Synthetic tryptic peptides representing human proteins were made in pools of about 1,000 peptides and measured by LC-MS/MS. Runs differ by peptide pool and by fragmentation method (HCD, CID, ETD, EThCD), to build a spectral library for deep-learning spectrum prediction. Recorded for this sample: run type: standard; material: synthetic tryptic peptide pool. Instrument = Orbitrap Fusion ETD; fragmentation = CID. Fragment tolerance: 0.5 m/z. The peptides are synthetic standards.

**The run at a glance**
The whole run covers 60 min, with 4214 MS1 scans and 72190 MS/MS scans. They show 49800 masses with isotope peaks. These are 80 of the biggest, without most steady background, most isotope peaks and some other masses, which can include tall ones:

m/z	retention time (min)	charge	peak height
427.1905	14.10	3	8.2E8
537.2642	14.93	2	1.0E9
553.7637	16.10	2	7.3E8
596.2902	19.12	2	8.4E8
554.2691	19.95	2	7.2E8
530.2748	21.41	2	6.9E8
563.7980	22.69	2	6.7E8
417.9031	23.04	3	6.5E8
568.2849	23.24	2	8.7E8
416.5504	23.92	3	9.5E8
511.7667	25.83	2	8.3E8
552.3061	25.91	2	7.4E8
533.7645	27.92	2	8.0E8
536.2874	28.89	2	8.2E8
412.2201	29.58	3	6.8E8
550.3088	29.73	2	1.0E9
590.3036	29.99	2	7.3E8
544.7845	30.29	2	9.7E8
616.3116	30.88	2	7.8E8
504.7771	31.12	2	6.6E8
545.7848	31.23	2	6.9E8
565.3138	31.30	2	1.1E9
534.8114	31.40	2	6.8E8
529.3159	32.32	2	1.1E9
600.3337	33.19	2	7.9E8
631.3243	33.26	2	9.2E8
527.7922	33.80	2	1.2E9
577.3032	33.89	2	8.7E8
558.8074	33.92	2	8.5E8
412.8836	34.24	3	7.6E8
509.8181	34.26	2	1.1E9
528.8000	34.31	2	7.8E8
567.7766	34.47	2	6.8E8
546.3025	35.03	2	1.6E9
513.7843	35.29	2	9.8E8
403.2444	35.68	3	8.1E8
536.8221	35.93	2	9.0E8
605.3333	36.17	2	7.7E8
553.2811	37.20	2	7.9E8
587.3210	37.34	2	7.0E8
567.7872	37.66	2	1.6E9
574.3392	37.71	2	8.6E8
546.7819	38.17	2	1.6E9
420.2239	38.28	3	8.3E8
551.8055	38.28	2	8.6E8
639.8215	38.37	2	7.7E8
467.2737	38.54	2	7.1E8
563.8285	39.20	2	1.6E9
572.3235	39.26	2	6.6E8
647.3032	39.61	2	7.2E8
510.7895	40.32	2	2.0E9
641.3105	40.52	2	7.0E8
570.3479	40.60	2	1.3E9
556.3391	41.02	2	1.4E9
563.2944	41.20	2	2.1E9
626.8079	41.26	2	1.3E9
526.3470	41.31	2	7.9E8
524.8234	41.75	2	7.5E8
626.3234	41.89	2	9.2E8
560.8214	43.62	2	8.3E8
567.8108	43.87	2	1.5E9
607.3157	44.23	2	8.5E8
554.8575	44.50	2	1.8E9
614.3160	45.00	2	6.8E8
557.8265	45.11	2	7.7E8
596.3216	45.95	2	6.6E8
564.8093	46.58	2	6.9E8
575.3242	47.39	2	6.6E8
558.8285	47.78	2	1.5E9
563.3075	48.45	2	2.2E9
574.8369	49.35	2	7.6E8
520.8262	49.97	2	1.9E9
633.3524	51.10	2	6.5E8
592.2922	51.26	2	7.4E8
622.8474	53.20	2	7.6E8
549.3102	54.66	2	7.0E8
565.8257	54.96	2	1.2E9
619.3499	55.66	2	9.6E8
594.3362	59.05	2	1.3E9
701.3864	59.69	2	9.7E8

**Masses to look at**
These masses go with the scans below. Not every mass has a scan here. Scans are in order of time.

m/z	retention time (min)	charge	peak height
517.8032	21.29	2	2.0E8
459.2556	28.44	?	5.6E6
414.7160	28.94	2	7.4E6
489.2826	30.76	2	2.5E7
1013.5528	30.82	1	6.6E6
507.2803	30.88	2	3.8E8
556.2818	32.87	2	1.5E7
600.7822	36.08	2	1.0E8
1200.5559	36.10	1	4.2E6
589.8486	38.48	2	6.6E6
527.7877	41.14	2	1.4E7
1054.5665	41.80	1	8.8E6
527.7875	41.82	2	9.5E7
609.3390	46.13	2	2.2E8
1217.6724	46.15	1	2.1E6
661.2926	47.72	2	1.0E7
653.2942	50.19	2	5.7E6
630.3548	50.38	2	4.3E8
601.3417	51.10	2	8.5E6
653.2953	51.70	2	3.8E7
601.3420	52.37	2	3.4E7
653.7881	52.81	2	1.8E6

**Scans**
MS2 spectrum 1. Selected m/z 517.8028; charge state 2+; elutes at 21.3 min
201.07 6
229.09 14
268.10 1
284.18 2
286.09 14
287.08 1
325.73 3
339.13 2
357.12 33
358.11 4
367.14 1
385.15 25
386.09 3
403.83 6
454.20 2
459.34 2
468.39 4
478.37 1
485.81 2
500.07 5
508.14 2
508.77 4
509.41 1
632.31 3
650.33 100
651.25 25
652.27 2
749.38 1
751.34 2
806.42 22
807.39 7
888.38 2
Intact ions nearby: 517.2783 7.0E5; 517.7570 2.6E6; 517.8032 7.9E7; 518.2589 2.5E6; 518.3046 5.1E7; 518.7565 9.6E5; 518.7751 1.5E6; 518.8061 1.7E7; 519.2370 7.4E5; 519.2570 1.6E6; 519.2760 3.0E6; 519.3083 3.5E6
Suggested sequence: VEGVPVAVHK
Reliability: near certain
Peaks accounted for: 284.18 (y2), 650.33 (y6), 325.73 (y6(2+)), 806.42 (y8), 403.83 (y8(2+)), 468.39 (y9(2+)), 229.09 (b2), 286.09 (b3), 385.15 (b4), 751.34 (b8), 888.38 (b9), 632.31 (y6-H2O), 459.34 (y9-H2O(2+)), 268.10 (b3-H2O), 367.14 (b4-H2O), 201.07 (a2), 357.12 (a4), 508.77 (prec-H2O(2+)), 386.09 (b4+i), 651.25 (y6+i), 807.39 (y8+i)

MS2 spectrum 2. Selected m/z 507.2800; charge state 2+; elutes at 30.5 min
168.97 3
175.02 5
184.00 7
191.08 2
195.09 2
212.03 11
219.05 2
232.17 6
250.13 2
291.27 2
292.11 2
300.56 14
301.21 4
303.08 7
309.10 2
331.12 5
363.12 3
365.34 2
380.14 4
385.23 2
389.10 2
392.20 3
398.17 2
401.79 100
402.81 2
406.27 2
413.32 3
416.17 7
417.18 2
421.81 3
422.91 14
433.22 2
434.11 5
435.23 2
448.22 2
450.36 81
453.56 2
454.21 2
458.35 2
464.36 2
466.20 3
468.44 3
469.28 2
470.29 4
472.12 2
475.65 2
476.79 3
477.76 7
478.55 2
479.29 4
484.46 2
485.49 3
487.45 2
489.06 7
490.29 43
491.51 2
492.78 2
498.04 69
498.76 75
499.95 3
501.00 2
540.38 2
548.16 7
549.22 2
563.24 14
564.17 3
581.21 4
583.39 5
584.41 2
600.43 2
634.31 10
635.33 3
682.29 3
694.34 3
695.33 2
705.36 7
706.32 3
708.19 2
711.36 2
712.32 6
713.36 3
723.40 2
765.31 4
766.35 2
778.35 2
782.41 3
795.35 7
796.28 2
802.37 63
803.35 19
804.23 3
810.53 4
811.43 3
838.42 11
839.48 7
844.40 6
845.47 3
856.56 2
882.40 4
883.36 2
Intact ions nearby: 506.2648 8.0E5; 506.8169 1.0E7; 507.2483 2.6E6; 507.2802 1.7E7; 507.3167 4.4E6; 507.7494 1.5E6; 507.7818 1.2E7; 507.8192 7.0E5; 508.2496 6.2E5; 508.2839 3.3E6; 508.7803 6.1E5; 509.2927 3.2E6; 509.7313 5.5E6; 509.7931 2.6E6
Suggested sequence: NPPAAFLAGR
Reliability: near certain
Peaks accounted for: 175.02 (y1), 232.17 (y2), 303.08 (y3), 416.17 (y4), 563.24 (y5), 634.31 (y6), 705.36 (y7), 802.37 (y8), 401.79 (y8(2+)), 450.36 (y9(2+)), 212.03 (b2), 309.10 (b3), 380.14 (b4), 711.36 (b7), 782.41 (b8), 398.17 (y4-H2O), 882.40 (y9-NH3), 292.11 (b3-NH3), 363.12 (b4-NH3), 434.11 (b5-NH3), 581.21 (b6-NH3), 694.34 (b7-NH3), 765.31 (b8-NH3), 184.00 (a2), 498.04 (prec-H2O(2+)), 417.18 (y4+i), 435.23 (b5-NH3+i), 564.17 (y5+i), 635.33 (y6+i), 706.32 (y7+i), 766.35 (b8-NH3+i), 803.35 (y8+i), 883.36 (y9-NH3+i)

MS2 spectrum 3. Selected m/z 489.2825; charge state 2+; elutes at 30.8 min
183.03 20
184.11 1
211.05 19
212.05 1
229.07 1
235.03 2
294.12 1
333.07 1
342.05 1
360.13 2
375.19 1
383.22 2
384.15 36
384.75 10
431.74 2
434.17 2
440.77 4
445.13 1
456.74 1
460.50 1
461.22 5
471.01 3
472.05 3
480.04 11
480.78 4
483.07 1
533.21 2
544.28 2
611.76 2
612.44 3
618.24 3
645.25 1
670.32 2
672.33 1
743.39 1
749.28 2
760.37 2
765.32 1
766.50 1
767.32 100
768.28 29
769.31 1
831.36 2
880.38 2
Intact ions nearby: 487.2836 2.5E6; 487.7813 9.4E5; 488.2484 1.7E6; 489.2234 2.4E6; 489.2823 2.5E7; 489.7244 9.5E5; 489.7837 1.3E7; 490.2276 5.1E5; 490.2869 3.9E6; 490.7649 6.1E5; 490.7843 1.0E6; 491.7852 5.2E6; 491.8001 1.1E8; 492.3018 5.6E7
Suggested sequence: PLPHVTWK
Reliability: near certain
Peaks accounted for: 434.17 (y3), 533.21 (y4), 767.32 (y6), 384.15 (y6(2+)), 440.77 (y7(2+)), 211.05 (b2), 749.28 (y6-H2O), 183.03 (a2), 480.04 (prec-H2O(2+)), 768.28 (y6+i)

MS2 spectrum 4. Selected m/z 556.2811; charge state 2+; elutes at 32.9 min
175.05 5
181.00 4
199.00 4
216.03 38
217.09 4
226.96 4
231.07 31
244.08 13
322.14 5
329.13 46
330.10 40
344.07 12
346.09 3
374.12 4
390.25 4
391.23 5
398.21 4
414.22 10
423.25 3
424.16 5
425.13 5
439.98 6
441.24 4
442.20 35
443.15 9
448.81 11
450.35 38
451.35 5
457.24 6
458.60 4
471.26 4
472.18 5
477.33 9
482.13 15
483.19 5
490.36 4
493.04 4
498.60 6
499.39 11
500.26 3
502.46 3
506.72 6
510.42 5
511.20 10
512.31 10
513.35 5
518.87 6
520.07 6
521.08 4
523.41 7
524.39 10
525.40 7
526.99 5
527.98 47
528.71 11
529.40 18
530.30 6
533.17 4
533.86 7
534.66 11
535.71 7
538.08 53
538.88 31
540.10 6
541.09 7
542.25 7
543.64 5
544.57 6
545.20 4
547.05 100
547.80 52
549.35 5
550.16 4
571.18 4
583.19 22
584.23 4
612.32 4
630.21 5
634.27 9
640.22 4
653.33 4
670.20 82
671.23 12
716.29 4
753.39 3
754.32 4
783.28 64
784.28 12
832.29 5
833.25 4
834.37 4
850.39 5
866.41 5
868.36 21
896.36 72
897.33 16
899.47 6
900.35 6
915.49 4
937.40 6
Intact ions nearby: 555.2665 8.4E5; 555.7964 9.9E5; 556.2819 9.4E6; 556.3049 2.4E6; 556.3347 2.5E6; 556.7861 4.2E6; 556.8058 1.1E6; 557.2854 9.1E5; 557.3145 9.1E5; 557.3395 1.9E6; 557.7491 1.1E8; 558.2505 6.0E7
Suggested sequence: SQLLSTC(+57.02)FR
Reliability: near certain
Peaks accounted for: 175.05 (y1), 322.14 (y2), 482.13 (y3), 583.19 (y4), 670.20 (y5), 783.28 (y6), 896.36 (y7), 448.81 (y7(2+)), 216.03 (b2), 329.13 (b3), 442.20 (b4), 630.21 (b6), 937.40 (b8), 199.00 (b2-NH3), 424.16 (b4-H2O), 511.20 (b5-H2O), 612.32 (b6-H2O), 414.22 (a4), 547.05 (prec-H2O(2+)), 443.15 (b4+i), 483.19 (y3+i), 584.23 (y4+i), 671.23 (y5+i), 784.28 (y6+i), 897.33 (y7+i)

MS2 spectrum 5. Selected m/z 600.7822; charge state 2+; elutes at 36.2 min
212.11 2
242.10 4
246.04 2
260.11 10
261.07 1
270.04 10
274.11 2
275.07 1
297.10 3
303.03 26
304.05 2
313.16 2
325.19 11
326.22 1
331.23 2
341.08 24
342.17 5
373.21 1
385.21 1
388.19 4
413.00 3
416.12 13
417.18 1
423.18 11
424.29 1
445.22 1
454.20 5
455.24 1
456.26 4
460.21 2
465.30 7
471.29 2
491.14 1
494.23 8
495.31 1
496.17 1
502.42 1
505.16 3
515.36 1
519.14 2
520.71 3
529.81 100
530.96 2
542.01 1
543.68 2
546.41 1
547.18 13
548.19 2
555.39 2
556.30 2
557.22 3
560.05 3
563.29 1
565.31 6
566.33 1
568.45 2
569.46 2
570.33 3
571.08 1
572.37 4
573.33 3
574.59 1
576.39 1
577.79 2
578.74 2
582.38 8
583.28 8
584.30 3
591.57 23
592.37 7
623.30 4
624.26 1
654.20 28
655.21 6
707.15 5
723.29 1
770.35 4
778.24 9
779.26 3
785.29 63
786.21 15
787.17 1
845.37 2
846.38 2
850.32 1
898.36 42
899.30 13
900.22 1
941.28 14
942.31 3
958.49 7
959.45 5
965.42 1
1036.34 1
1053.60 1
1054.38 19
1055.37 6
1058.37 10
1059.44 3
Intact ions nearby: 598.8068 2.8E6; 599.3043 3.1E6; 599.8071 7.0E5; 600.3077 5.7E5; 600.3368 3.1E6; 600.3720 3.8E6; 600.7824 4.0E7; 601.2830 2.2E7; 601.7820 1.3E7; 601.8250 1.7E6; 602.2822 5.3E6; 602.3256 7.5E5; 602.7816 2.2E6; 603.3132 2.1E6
Suggested sequence: AAC(+57.02)IMC(+57.02)AYLK
Reliability: near certain
Peaks accounted for: 260.11 (y2), 423.18 (y3), 494.23 (y4), 654.20 (y5), 785.29 (y6), 898.36 (y7), 1058.37 (y8), 529.81 (y8(2+)), 565.31 (y9(2+)), 303.03 (b3), 416.12 (b4), 547.18 (b5), 707.15 (b6), 778.24 (b7), 941.28 (b8), 1054.38 (b9), 242.10 (y2-H2O), 388.19 (a4), 591.57 (prec-H2O(2+)), 417.18 (b4+i), 424.29 (y3+i), 495.31 (y4+i), 548.19 (b5+i), 655.21 (y5+i), 779.26 (b7+i), 786.21 (y6+i), 899.30 (y7+i), 942.31 (b8+i), 1055.37 (b9+i), 1059.44 (y8+i)

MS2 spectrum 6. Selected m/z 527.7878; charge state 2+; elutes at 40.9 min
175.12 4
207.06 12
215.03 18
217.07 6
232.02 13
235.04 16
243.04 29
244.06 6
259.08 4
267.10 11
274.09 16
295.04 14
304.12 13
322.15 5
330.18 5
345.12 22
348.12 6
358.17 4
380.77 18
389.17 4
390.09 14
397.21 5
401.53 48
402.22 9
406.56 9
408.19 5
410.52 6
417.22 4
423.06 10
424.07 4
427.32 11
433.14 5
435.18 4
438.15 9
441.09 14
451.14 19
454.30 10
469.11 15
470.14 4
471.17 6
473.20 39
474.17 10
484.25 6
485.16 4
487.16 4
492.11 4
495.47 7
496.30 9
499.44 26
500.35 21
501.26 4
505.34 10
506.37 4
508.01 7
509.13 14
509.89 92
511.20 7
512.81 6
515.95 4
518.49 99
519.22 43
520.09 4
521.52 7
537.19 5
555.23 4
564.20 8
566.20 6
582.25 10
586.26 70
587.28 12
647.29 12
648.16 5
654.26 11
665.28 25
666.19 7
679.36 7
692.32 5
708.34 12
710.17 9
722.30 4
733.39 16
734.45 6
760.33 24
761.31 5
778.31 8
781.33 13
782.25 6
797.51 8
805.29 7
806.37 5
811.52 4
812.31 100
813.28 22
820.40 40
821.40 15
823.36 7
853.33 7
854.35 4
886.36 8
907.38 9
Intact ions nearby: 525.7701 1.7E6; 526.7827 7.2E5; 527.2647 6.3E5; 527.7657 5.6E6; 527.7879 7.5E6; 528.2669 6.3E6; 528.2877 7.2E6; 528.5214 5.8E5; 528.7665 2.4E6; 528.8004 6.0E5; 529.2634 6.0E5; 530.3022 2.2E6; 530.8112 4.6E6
Suggested sequence: FSSFLQIGR
Reliability: near certain
Peaks accounted for: 175.12 (y1), 232.02 (y2), 345.12 (y3), 473.20 (y4), 586.26 (y5), 733.39 (y6), 820.40 (y7), 907.38 (y8), 454.30 (y8(2+)), 235.04 (b2), 322.15 (b3), 469.11 (b4), 582.25 (b5), 710.17 (b6), 823.36 (b7), 215.03 (y2-NH3), 217.07 (b2-H2O), 304.12 (b3-H2O), 451.14 (b4-H2O), 564.20 (b5-H2O), 692.32 (b6-H2O), 805.29 (b7-H2O), 207.06 (a2), 441.09 (a4), 518.49 (prec-H2O(2+)), 470.14 (b4+i), 474.17 (y4+i), 587.28 (y5+i), 734.45 (y6+i), 821.40 (y7+i)

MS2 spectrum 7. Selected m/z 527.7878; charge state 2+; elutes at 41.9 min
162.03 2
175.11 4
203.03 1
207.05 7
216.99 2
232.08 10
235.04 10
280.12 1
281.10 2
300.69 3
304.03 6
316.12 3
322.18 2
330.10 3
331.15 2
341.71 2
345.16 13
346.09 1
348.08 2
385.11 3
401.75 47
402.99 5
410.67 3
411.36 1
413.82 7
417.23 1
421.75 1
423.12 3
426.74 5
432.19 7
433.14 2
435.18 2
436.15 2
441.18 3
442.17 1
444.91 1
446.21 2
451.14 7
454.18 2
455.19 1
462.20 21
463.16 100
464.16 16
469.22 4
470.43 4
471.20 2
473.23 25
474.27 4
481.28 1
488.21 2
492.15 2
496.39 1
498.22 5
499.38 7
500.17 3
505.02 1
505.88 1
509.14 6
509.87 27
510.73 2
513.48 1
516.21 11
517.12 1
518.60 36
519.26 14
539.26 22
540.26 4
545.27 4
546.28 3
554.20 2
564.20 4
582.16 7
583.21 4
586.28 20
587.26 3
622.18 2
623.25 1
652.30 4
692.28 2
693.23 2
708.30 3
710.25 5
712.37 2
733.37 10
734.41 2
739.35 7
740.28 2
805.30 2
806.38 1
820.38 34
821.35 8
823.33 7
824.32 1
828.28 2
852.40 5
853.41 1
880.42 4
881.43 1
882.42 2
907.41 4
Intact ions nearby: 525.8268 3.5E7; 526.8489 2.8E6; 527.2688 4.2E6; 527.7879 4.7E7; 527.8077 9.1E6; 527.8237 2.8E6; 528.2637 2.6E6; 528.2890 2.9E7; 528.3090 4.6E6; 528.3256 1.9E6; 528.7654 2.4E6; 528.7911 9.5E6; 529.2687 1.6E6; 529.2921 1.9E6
The same precursor as scan 6. Recurring here: that scan's y1, y2, y3, y4, y5, y6, y7 and y8.
Suggested sequence: FSSFLQIGR
Reliability: near certain
Peaks accounted for: 175.11 (y1), 232.08 (y2), 345.16 (y3), 473.23 (y4), 586.28 (y5), 733.37 (y6), 820.38 (y7), 907.41 (y8), 235.04 (b2), 469.22 (b4), 582.16 (b5), 710.25 (b6), 823.33 (b7), 880.42 (b8), 401.75 (y7-H2O(2+)), 216.99 (b2-H2O), 304.03 (b3-H2O), 451.14 (b4-H2O), 564.20 (b5-H2O), 207.05 (a2), 441.18 (a4), 554.20 (a5), 852.40 (a8), 518.60 (prec-H2O(2+)), 474.27 (y4+i), 583.21 (b5+i), 587.26 (y5+i), 734.41 (y6+i), 821.35 (y7+i), 824.32 (b7+i), 881.43 (b8+i)

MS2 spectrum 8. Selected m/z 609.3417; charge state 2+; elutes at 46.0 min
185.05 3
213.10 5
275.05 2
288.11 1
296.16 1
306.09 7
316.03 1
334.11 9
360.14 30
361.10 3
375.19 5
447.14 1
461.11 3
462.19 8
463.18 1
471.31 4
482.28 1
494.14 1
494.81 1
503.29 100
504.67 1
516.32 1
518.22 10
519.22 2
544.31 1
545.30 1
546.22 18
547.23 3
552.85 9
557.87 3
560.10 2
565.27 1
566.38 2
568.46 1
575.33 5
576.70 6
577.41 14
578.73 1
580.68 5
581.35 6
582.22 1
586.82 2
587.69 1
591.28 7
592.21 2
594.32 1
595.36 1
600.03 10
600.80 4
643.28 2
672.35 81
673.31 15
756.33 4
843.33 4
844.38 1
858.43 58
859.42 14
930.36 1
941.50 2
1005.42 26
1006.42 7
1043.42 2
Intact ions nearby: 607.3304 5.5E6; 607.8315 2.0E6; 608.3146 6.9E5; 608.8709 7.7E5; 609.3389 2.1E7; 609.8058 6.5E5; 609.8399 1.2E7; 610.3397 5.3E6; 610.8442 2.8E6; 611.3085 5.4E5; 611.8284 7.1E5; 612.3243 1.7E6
Suggested sequence: LVM(+15.99)WPLSSLR
Reliability: near certain
Peaks accounted for: 375.19 (y3), 462.19 (y4), 575.33 (y5), 672.35 (y6), 858.43 (y7), 1005.42 (y8), 503.29 (y8(2+)), 552.85 (y9(2+)), 213.10 (b2), 360.14 (b3), 546.22 (b4), 756.33 (b6), 843.33 (b7), 1043.42 (b9), 185.05 (a2), 518.22 (a4), 600.03 (prec-H2O(2+)), 361.10 (b3+i), 463.18 (y4+i), 547.23 (b4+i), 673.31 (y6+i), 844.38 (b7+i), 859.42 (y7+i), 1006.42 (y8+i)

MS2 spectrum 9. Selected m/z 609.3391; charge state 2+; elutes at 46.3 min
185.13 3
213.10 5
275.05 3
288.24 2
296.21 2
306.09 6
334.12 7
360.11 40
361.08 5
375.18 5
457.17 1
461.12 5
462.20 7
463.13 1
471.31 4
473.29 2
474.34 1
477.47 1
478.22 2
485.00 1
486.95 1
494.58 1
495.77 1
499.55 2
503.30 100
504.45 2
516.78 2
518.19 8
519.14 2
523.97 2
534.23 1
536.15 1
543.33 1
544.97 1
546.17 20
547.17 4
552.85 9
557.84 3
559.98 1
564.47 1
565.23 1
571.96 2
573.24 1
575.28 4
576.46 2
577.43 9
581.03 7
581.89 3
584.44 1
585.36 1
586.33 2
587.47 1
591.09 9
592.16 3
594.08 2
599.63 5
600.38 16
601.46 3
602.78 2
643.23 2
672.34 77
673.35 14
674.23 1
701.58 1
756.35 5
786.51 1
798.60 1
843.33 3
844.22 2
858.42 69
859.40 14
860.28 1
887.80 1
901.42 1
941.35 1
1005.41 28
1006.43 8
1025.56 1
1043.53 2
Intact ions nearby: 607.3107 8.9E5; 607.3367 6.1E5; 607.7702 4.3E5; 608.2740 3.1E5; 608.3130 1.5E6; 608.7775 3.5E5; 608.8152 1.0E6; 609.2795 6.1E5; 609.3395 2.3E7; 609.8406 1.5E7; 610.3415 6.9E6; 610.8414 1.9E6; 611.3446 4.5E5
The same precursor as scan 8 and at about the same time. Recurring here: scan 8's y3, y4, y5, y6, y7, y8, y8(2+) and y9(2+).
Suggested sequence: LVM(+15.99)WPLSSLR
Reliability: near certain
Peaks accounted for: 375.18 (y3), 462.20 (y4), 575.28 (y5), 672.34 (y6), 858.42 (y7), 1005.41 (y8), 503.30 (y8(2+)), 552.85 (y9(2+)), 213.10 (b2), 360.11 (b3), 546.17 (b4), 756.35 (b6), 843.33 (b7), 1043.53 (b9), 185.13 (a2), 518.19 (a4), 600.38 (prec-H2O(2+)), 361.08 (b3+i), 463.13 (y4+i), 547.17 (b4+i), 673.35 (y6+i), 844.22 (b7+i), 859.40 (y7+i), 1006.43 (y8+i)

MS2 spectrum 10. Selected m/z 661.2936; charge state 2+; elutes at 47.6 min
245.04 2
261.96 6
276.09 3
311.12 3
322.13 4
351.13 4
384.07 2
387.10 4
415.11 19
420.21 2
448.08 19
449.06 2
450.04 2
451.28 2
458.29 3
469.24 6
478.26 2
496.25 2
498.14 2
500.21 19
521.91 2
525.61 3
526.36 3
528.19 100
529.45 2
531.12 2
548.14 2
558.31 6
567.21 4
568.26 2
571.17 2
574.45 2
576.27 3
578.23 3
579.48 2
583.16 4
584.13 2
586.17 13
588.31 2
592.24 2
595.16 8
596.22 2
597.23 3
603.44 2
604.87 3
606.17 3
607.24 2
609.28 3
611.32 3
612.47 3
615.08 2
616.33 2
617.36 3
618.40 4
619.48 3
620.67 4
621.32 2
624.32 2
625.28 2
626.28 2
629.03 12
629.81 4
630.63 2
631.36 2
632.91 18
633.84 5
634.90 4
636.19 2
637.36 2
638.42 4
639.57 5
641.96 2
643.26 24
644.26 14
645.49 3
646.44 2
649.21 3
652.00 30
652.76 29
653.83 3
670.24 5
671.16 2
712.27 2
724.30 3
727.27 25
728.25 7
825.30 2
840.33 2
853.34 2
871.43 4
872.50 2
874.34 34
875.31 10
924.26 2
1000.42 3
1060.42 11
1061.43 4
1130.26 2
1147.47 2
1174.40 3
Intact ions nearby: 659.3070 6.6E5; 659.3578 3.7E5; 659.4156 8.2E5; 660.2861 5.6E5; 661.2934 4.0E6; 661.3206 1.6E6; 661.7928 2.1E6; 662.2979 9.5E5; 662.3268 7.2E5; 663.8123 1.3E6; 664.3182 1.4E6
Suggested sequence: M(+15.99)NWFGSNFFR
Reliability: near certain
Peaks accounted for: 322.13 (y2), 469.24 (y3), 583.16 (y4), 670.24 (y5), 727.27 (y6), 874.34 (y7), 1060.42 (y8), 1174.40 (y9), 261.96 (b2), 448.08 (b3), 595.16 (b4), 853.34 (b7), 1000.42 (b8), 245.04 (b2-NH3), 578.23 (b4-NH3), 567.21 (a4), 449.06 (b3+i), 584.13 (y4+i), 596.22 (b4+i), 671.16 (y5+i), 728.25 (y6+i), 875.31 (y7+i), 1061.43 (y8+i)

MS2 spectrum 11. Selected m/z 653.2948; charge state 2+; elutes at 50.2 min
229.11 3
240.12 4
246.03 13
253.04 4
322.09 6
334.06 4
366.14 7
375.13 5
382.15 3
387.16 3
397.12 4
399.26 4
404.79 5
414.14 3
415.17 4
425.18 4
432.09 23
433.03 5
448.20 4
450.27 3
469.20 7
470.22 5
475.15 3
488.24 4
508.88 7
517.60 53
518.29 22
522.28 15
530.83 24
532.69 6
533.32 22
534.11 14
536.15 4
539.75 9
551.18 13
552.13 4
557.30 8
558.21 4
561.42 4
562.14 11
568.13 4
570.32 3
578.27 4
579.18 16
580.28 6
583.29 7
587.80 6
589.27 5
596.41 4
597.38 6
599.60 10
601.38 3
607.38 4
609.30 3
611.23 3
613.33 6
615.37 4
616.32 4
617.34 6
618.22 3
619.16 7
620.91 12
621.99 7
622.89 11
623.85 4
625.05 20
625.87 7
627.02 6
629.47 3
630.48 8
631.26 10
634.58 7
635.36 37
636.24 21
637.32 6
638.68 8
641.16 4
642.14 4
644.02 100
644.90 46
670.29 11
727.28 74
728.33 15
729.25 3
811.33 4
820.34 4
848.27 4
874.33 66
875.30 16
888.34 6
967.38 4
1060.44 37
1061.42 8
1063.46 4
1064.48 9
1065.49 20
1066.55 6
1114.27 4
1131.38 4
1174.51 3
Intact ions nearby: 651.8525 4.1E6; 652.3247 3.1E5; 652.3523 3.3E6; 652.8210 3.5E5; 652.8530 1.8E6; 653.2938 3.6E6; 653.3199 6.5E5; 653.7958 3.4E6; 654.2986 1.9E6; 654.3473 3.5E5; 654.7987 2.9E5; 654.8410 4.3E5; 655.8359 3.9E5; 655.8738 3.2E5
Against scan 10, this peptide measures about 16.00 Da lighter. Recurring here: that scan's y2, y3, y4, y5, y6, y7, y8 and y9. Moved by the same mass: scan 10's b2 to 246.03, b3 to 432.09, b4 to 579.18.
Suggested sequence: MNWFGSNFFR
Reliability: near certain
Peaks accounted for: 322.09 (y2), 469.20 (y3), 583.29 (y4), 670.29 (y5), 727.28 (y6), 874.33 (y7), 1060.44 (y8), 530.83 (y8(2+)), 1174.51 (y9), 246.03 (b2), 432.09 (b3), 579.18 (b4), 636.24 (b5), 1131.38 (b9), 229.11 (b2-NH3), 414.14 (b3-H2O), 415.17 (b3-NH3), 562.14 (b4-NH3), 619.16 (b5-NH3), 820.34 (b7-NH3), 967.38 (b8-NH3), 551.18 (a4), 644.02 (prec-H2O(2+)), 433.03 (b3+i), 580.28 (b4+i), 637.32 (b5+i), 728.33 (y6+i), 875.30 (y7+i), 1061.42 (y8+i)

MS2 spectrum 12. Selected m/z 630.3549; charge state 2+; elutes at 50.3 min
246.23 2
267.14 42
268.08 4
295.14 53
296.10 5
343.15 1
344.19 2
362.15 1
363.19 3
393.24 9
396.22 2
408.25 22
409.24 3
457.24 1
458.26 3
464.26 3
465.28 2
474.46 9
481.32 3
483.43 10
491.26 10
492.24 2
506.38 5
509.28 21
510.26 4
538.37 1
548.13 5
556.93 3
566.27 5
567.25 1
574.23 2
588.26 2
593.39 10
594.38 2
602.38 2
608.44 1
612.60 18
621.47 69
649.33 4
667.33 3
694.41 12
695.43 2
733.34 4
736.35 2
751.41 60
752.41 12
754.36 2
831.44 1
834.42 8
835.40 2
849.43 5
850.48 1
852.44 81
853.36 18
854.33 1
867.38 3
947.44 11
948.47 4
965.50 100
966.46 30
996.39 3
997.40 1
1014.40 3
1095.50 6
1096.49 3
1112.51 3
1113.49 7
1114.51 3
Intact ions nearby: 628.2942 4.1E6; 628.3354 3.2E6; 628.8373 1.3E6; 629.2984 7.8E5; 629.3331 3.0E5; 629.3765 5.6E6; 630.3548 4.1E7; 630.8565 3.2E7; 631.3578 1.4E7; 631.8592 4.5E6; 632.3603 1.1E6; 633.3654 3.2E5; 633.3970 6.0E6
Suggested sequence: HRNSMKVFLK
Reliability: toss-up
Peaks accounted for: 506.38 (y4), 852.44 (y7), 966.46 (y8), 408.25 (b3), 754.36 (b6), 1113.49 (b9), 834.42 (y7-H2O), 736.35 (b6-H2O), 1095.50 (b9-H2O), 621.47 (prec-H2O(2+)), 409.24 (b3+i), 1114.51 (b9+i)

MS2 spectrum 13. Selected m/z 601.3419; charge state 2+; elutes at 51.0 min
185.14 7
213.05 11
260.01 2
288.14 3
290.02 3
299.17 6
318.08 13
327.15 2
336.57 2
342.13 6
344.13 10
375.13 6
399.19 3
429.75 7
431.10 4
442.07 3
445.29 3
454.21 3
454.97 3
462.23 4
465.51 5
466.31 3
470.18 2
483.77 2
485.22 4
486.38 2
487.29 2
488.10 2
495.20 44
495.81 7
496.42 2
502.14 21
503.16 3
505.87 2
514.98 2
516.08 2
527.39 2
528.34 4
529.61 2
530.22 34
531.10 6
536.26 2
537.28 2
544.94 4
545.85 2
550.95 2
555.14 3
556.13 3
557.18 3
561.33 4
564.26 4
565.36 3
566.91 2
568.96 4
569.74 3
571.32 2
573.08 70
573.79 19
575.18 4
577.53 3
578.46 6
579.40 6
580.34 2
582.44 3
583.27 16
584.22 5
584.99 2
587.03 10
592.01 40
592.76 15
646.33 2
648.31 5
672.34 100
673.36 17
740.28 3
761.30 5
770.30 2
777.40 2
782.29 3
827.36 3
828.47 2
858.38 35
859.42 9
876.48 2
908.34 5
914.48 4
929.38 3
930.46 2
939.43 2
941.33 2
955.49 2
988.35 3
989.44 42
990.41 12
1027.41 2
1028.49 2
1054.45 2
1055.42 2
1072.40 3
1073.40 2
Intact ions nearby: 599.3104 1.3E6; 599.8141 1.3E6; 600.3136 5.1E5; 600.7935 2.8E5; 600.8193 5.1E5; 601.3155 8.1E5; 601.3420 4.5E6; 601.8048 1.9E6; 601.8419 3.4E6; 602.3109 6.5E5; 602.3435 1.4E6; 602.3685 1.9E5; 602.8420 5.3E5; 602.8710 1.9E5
Relative to scan 9, this peptide measures about 15.99 Da lighter. The peaks in common include that scan's b2, y3, y4, y5, y6 and y7. Moved by the same mass: scan 9's b3 to 344.13, b4 to 530.22, b6 to 740.28, b7 to 827.36, b9 to 1027.41.
Suggested sequence: LVMWPLSSLR
Reliability: near certain
Peaks accounted for: 288.14 (y2), 375.13 (y3), 462.23 (y4), 575.18 (y5), 672.34 (y6), 858.38 (y7), 989.44 (y8), 495.20 (y8(2+)), 213.05 (b2), 344.13 (b3), 530.22 (b4), 740.28 (b6), 827.36 (b7), 914.48 (b8), 1027.41 (b9), 185.14 (a2), 502.14 (a4), 592.01 (prec-H2O(2+)), 531.10 (b4+i), 673.36 (y6+i), 859.42 (y7+i), 990.41 (y8+i)

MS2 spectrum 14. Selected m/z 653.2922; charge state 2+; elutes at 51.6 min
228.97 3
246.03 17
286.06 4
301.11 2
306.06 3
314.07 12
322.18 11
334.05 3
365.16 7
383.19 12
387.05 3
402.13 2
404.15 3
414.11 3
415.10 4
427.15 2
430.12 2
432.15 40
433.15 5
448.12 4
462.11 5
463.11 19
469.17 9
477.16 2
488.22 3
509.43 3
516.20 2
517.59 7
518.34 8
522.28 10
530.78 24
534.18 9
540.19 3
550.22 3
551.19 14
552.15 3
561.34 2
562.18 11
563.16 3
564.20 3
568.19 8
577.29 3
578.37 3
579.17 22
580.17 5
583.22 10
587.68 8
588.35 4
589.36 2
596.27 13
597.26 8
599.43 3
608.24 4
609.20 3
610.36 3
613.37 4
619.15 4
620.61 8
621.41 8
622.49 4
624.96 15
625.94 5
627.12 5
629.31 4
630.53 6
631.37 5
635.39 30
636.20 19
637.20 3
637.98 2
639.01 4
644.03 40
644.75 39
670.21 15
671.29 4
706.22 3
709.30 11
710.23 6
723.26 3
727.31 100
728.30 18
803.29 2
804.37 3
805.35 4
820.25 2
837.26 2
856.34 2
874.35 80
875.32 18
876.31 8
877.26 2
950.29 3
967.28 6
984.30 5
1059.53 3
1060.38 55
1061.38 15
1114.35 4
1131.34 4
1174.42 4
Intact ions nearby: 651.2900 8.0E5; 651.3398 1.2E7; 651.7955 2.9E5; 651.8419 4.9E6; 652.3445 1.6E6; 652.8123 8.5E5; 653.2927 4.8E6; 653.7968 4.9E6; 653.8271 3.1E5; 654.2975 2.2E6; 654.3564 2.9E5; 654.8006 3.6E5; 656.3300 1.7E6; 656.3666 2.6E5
Same precursor as scan 11. Recurring here: scan 11's y3, y4, y5, y6, y7, y8, y8(2+) and y9.
Suggested sequence: MNWFGSNFFR
Reliability: near certain
Peaks accounted for: 322.18 (y2), 469.17 (y3), 583.22 (y4), 670.21 (y5), 727.31 (y6), 874.35 (y7), 1060.38 (y8), 530.78 (y8(2+)), 1174.42 (y9), 246.03 (b2), 432.15 (b3), 579.17 (b4), 723.26 (b6), 837.26 (b7), 984.30 (b8), 1131.34 (b9), 709.30 (y6-H2O), 856.34 (y7-H2O), 228.97 (b2-NH3), 414.11 (b3-H2O), 415.10 (b3-NH3), 562.18 (b4-NH3), 619.15 (b5-NH3), 706.22 (b6-NH3), 820.25 (b7-NH3), 967.28 (b8-NH3), 1114.35 (b9-NH3), 404.15 (a3), 551.19 (a4), 608.24 (a5), 644.03 (prec-H2O(2+)), 433.15 (b3+i), 563.16 (b4-NH3+i), 580.17 (b4+i), 671.29 (y5+i), 728.30 (y6+i), 875.32 (y7+i), 1061.38 (y8+i)

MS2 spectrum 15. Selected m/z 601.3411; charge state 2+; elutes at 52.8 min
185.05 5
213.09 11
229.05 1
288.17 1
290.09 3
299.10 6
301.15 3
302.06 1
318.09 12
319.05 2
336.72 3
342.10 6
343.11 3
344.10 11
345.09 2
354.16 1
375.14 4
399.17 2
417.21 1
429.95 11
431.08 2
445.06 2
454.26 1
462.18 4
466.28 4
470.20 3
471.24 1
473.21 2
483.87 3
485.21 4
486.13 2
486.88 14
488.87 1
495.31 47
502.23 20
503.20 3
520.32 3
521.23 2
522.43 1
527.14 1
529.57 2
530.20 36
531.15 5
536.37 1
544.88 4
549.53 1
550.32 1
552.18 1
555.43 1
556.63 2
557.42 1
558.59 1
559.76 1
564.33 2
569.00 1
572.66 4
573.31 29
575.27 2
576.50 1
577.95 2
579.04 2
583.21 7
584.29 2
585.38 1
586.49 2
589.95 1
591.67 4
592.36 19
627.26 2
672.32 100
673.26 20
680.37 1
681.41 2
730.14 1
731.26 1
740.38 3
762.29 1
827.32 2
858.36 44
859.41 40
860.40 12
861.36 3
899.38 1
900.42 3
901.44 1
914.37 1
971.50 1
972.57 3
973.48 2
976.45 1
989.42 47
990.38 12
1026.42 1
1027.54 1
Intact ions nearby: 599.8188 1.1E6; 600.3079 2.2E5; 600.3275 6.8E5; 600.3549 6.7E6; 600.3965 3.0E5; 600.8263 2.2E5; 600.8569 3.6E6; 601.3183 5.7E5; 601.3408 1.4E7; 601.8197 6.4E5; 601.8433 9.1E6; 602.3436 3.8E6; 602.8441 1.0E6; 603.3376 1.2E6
The same precursor as scan 13, but 2 min later. The peaks in common include scan 13's b7, y3, y4, y5, y6, y7, y8 and y8(2+).
Suggested sequence: LVMWPLSSLR
Reliability: near certain
Peaks accounted for: 375.14 (y3), 462.18 (y4), 575.27 (y5), 672.32 (y6), 336.72 (y6(2+)), 858.36 (y7), 429.95 (y7(2+)), 989.42 (y8), 495.31 (y8(2+)), 544.88 (y9(2+)), 213.09 (b2), 344.10 (b3), 530.20 (b4), 740.38 (b6), 827.32 (b7), 185.05 (a2), 502.23 (a4), 592.36 (prec-H2O(2+)), 531.15 (b4+i), 673.26 (y6+i), 990.38 (y8+i)

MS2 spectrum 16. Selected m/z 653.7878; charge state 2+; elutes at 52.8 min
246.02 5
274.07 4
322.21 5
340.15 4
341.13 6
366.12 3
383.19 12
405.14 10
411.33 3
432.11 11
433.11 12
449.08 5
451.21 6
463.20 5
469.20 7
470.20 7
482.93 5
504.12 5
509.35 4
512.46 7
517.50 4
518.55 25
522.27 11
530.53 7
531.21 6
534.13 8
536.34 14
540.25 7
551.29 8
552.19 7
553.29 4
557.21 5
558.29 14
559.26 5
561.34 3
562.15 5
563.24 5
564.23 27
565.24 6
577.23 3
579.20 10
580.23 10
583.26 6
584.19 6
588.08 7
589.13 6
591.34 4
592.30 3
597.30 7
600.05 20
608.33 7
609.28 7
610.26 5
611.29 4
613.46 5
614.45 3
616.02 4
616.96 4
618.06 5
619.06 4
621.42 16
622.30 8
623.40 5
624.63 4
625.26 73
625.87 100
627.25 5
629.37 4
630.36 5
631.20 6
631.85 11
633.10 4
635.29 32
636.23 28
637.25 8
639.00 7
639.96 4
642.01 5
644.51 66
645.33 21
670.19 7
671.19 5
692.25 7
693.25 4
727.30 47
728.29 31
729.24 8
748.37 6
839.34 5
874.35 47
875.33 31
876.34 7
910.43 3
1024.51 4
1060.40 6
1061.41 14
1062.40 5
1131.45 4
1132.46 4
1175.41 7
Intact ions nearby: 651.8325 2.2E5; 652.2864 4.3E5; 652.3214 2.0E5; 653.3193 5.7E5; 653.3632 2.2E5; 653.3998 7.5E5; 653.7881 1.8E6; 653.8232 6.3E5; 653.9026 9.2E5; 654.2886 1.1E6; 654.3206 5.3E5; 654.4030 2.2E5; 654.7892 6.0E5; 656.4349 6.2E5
Compared with scan 11, this peptide measures about 0.99 Da heavier. The peaks in common include scan 11's b2, b3, b4, b5, y2 and y3.
Suggested sequence: MNWFGSN(+0.98)FFR
Reliability: toss-up
Close rivals: MN(+0.98)WFGSNFFR (long shot)
Too few site-determining ions to place the modification firmly.
Peaks accounted for under the best match: 322.21 (y2), 469.20 (y3), 584.19 (y4), 728.29 (y6), 875.33 (y7), 1061.41 (y8), 1175.41 (y9), 246.02 (b2), 432.11 (b3), 579.20 (b4), 636.23 (b5), 1132.46 (b9), 451.21 (y3-H2O), 522.27 (y8-H2O(2+)), 562.15 (b4-NH3), 551.29 (a4), 644.51 (prec-H2O(2+)), 637.25 (b5+i), 729.24 (y6+i), 876.34 (y7+i), 1062.40 (y8+i)

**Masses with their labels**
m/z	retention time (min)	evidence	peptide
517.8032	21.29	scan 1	VEGVPVAVHK
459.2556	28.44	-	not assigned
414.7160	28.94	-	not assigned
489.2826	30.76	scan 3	PLPHVTWK
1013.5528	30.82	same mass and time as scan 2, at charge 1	NPPAAFLAGR
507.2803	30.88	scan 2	NPPAAFLAGR
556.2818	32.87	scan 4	SQLLSTC(+57.02)FR
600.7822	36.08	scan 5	AAC(+57.02)IMC(+57.02)AYLK
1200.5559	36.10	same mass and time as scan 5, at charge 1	AAC(+57.02)IMC(+57.02)AYLK
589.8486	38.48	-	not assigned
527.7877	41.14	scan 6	FSSFLQIGR
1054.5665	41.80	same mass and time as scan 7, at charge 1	FSSFLQIGR
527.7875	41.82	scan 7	FSSFLQIGR
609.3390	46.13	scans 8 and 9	LVM(+15.99)WPLSSLR
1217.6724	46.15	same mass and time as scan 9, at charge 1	LVM(+15.99)WPLSSLR
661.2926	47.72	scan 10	M(+15.99)NWFGSNFFR
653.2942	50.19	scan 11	MNWFGSNFFR
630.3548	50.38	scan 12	HRNSMKVFLK (only a guess)
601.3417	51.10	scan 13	LVMWPLSSLR
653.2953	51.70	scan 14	MNWFGSNFFR
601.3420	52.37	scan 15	LVMWPLSSLR
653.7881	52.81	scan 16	MNWFGSN(+0.98)FFR (site uncertain)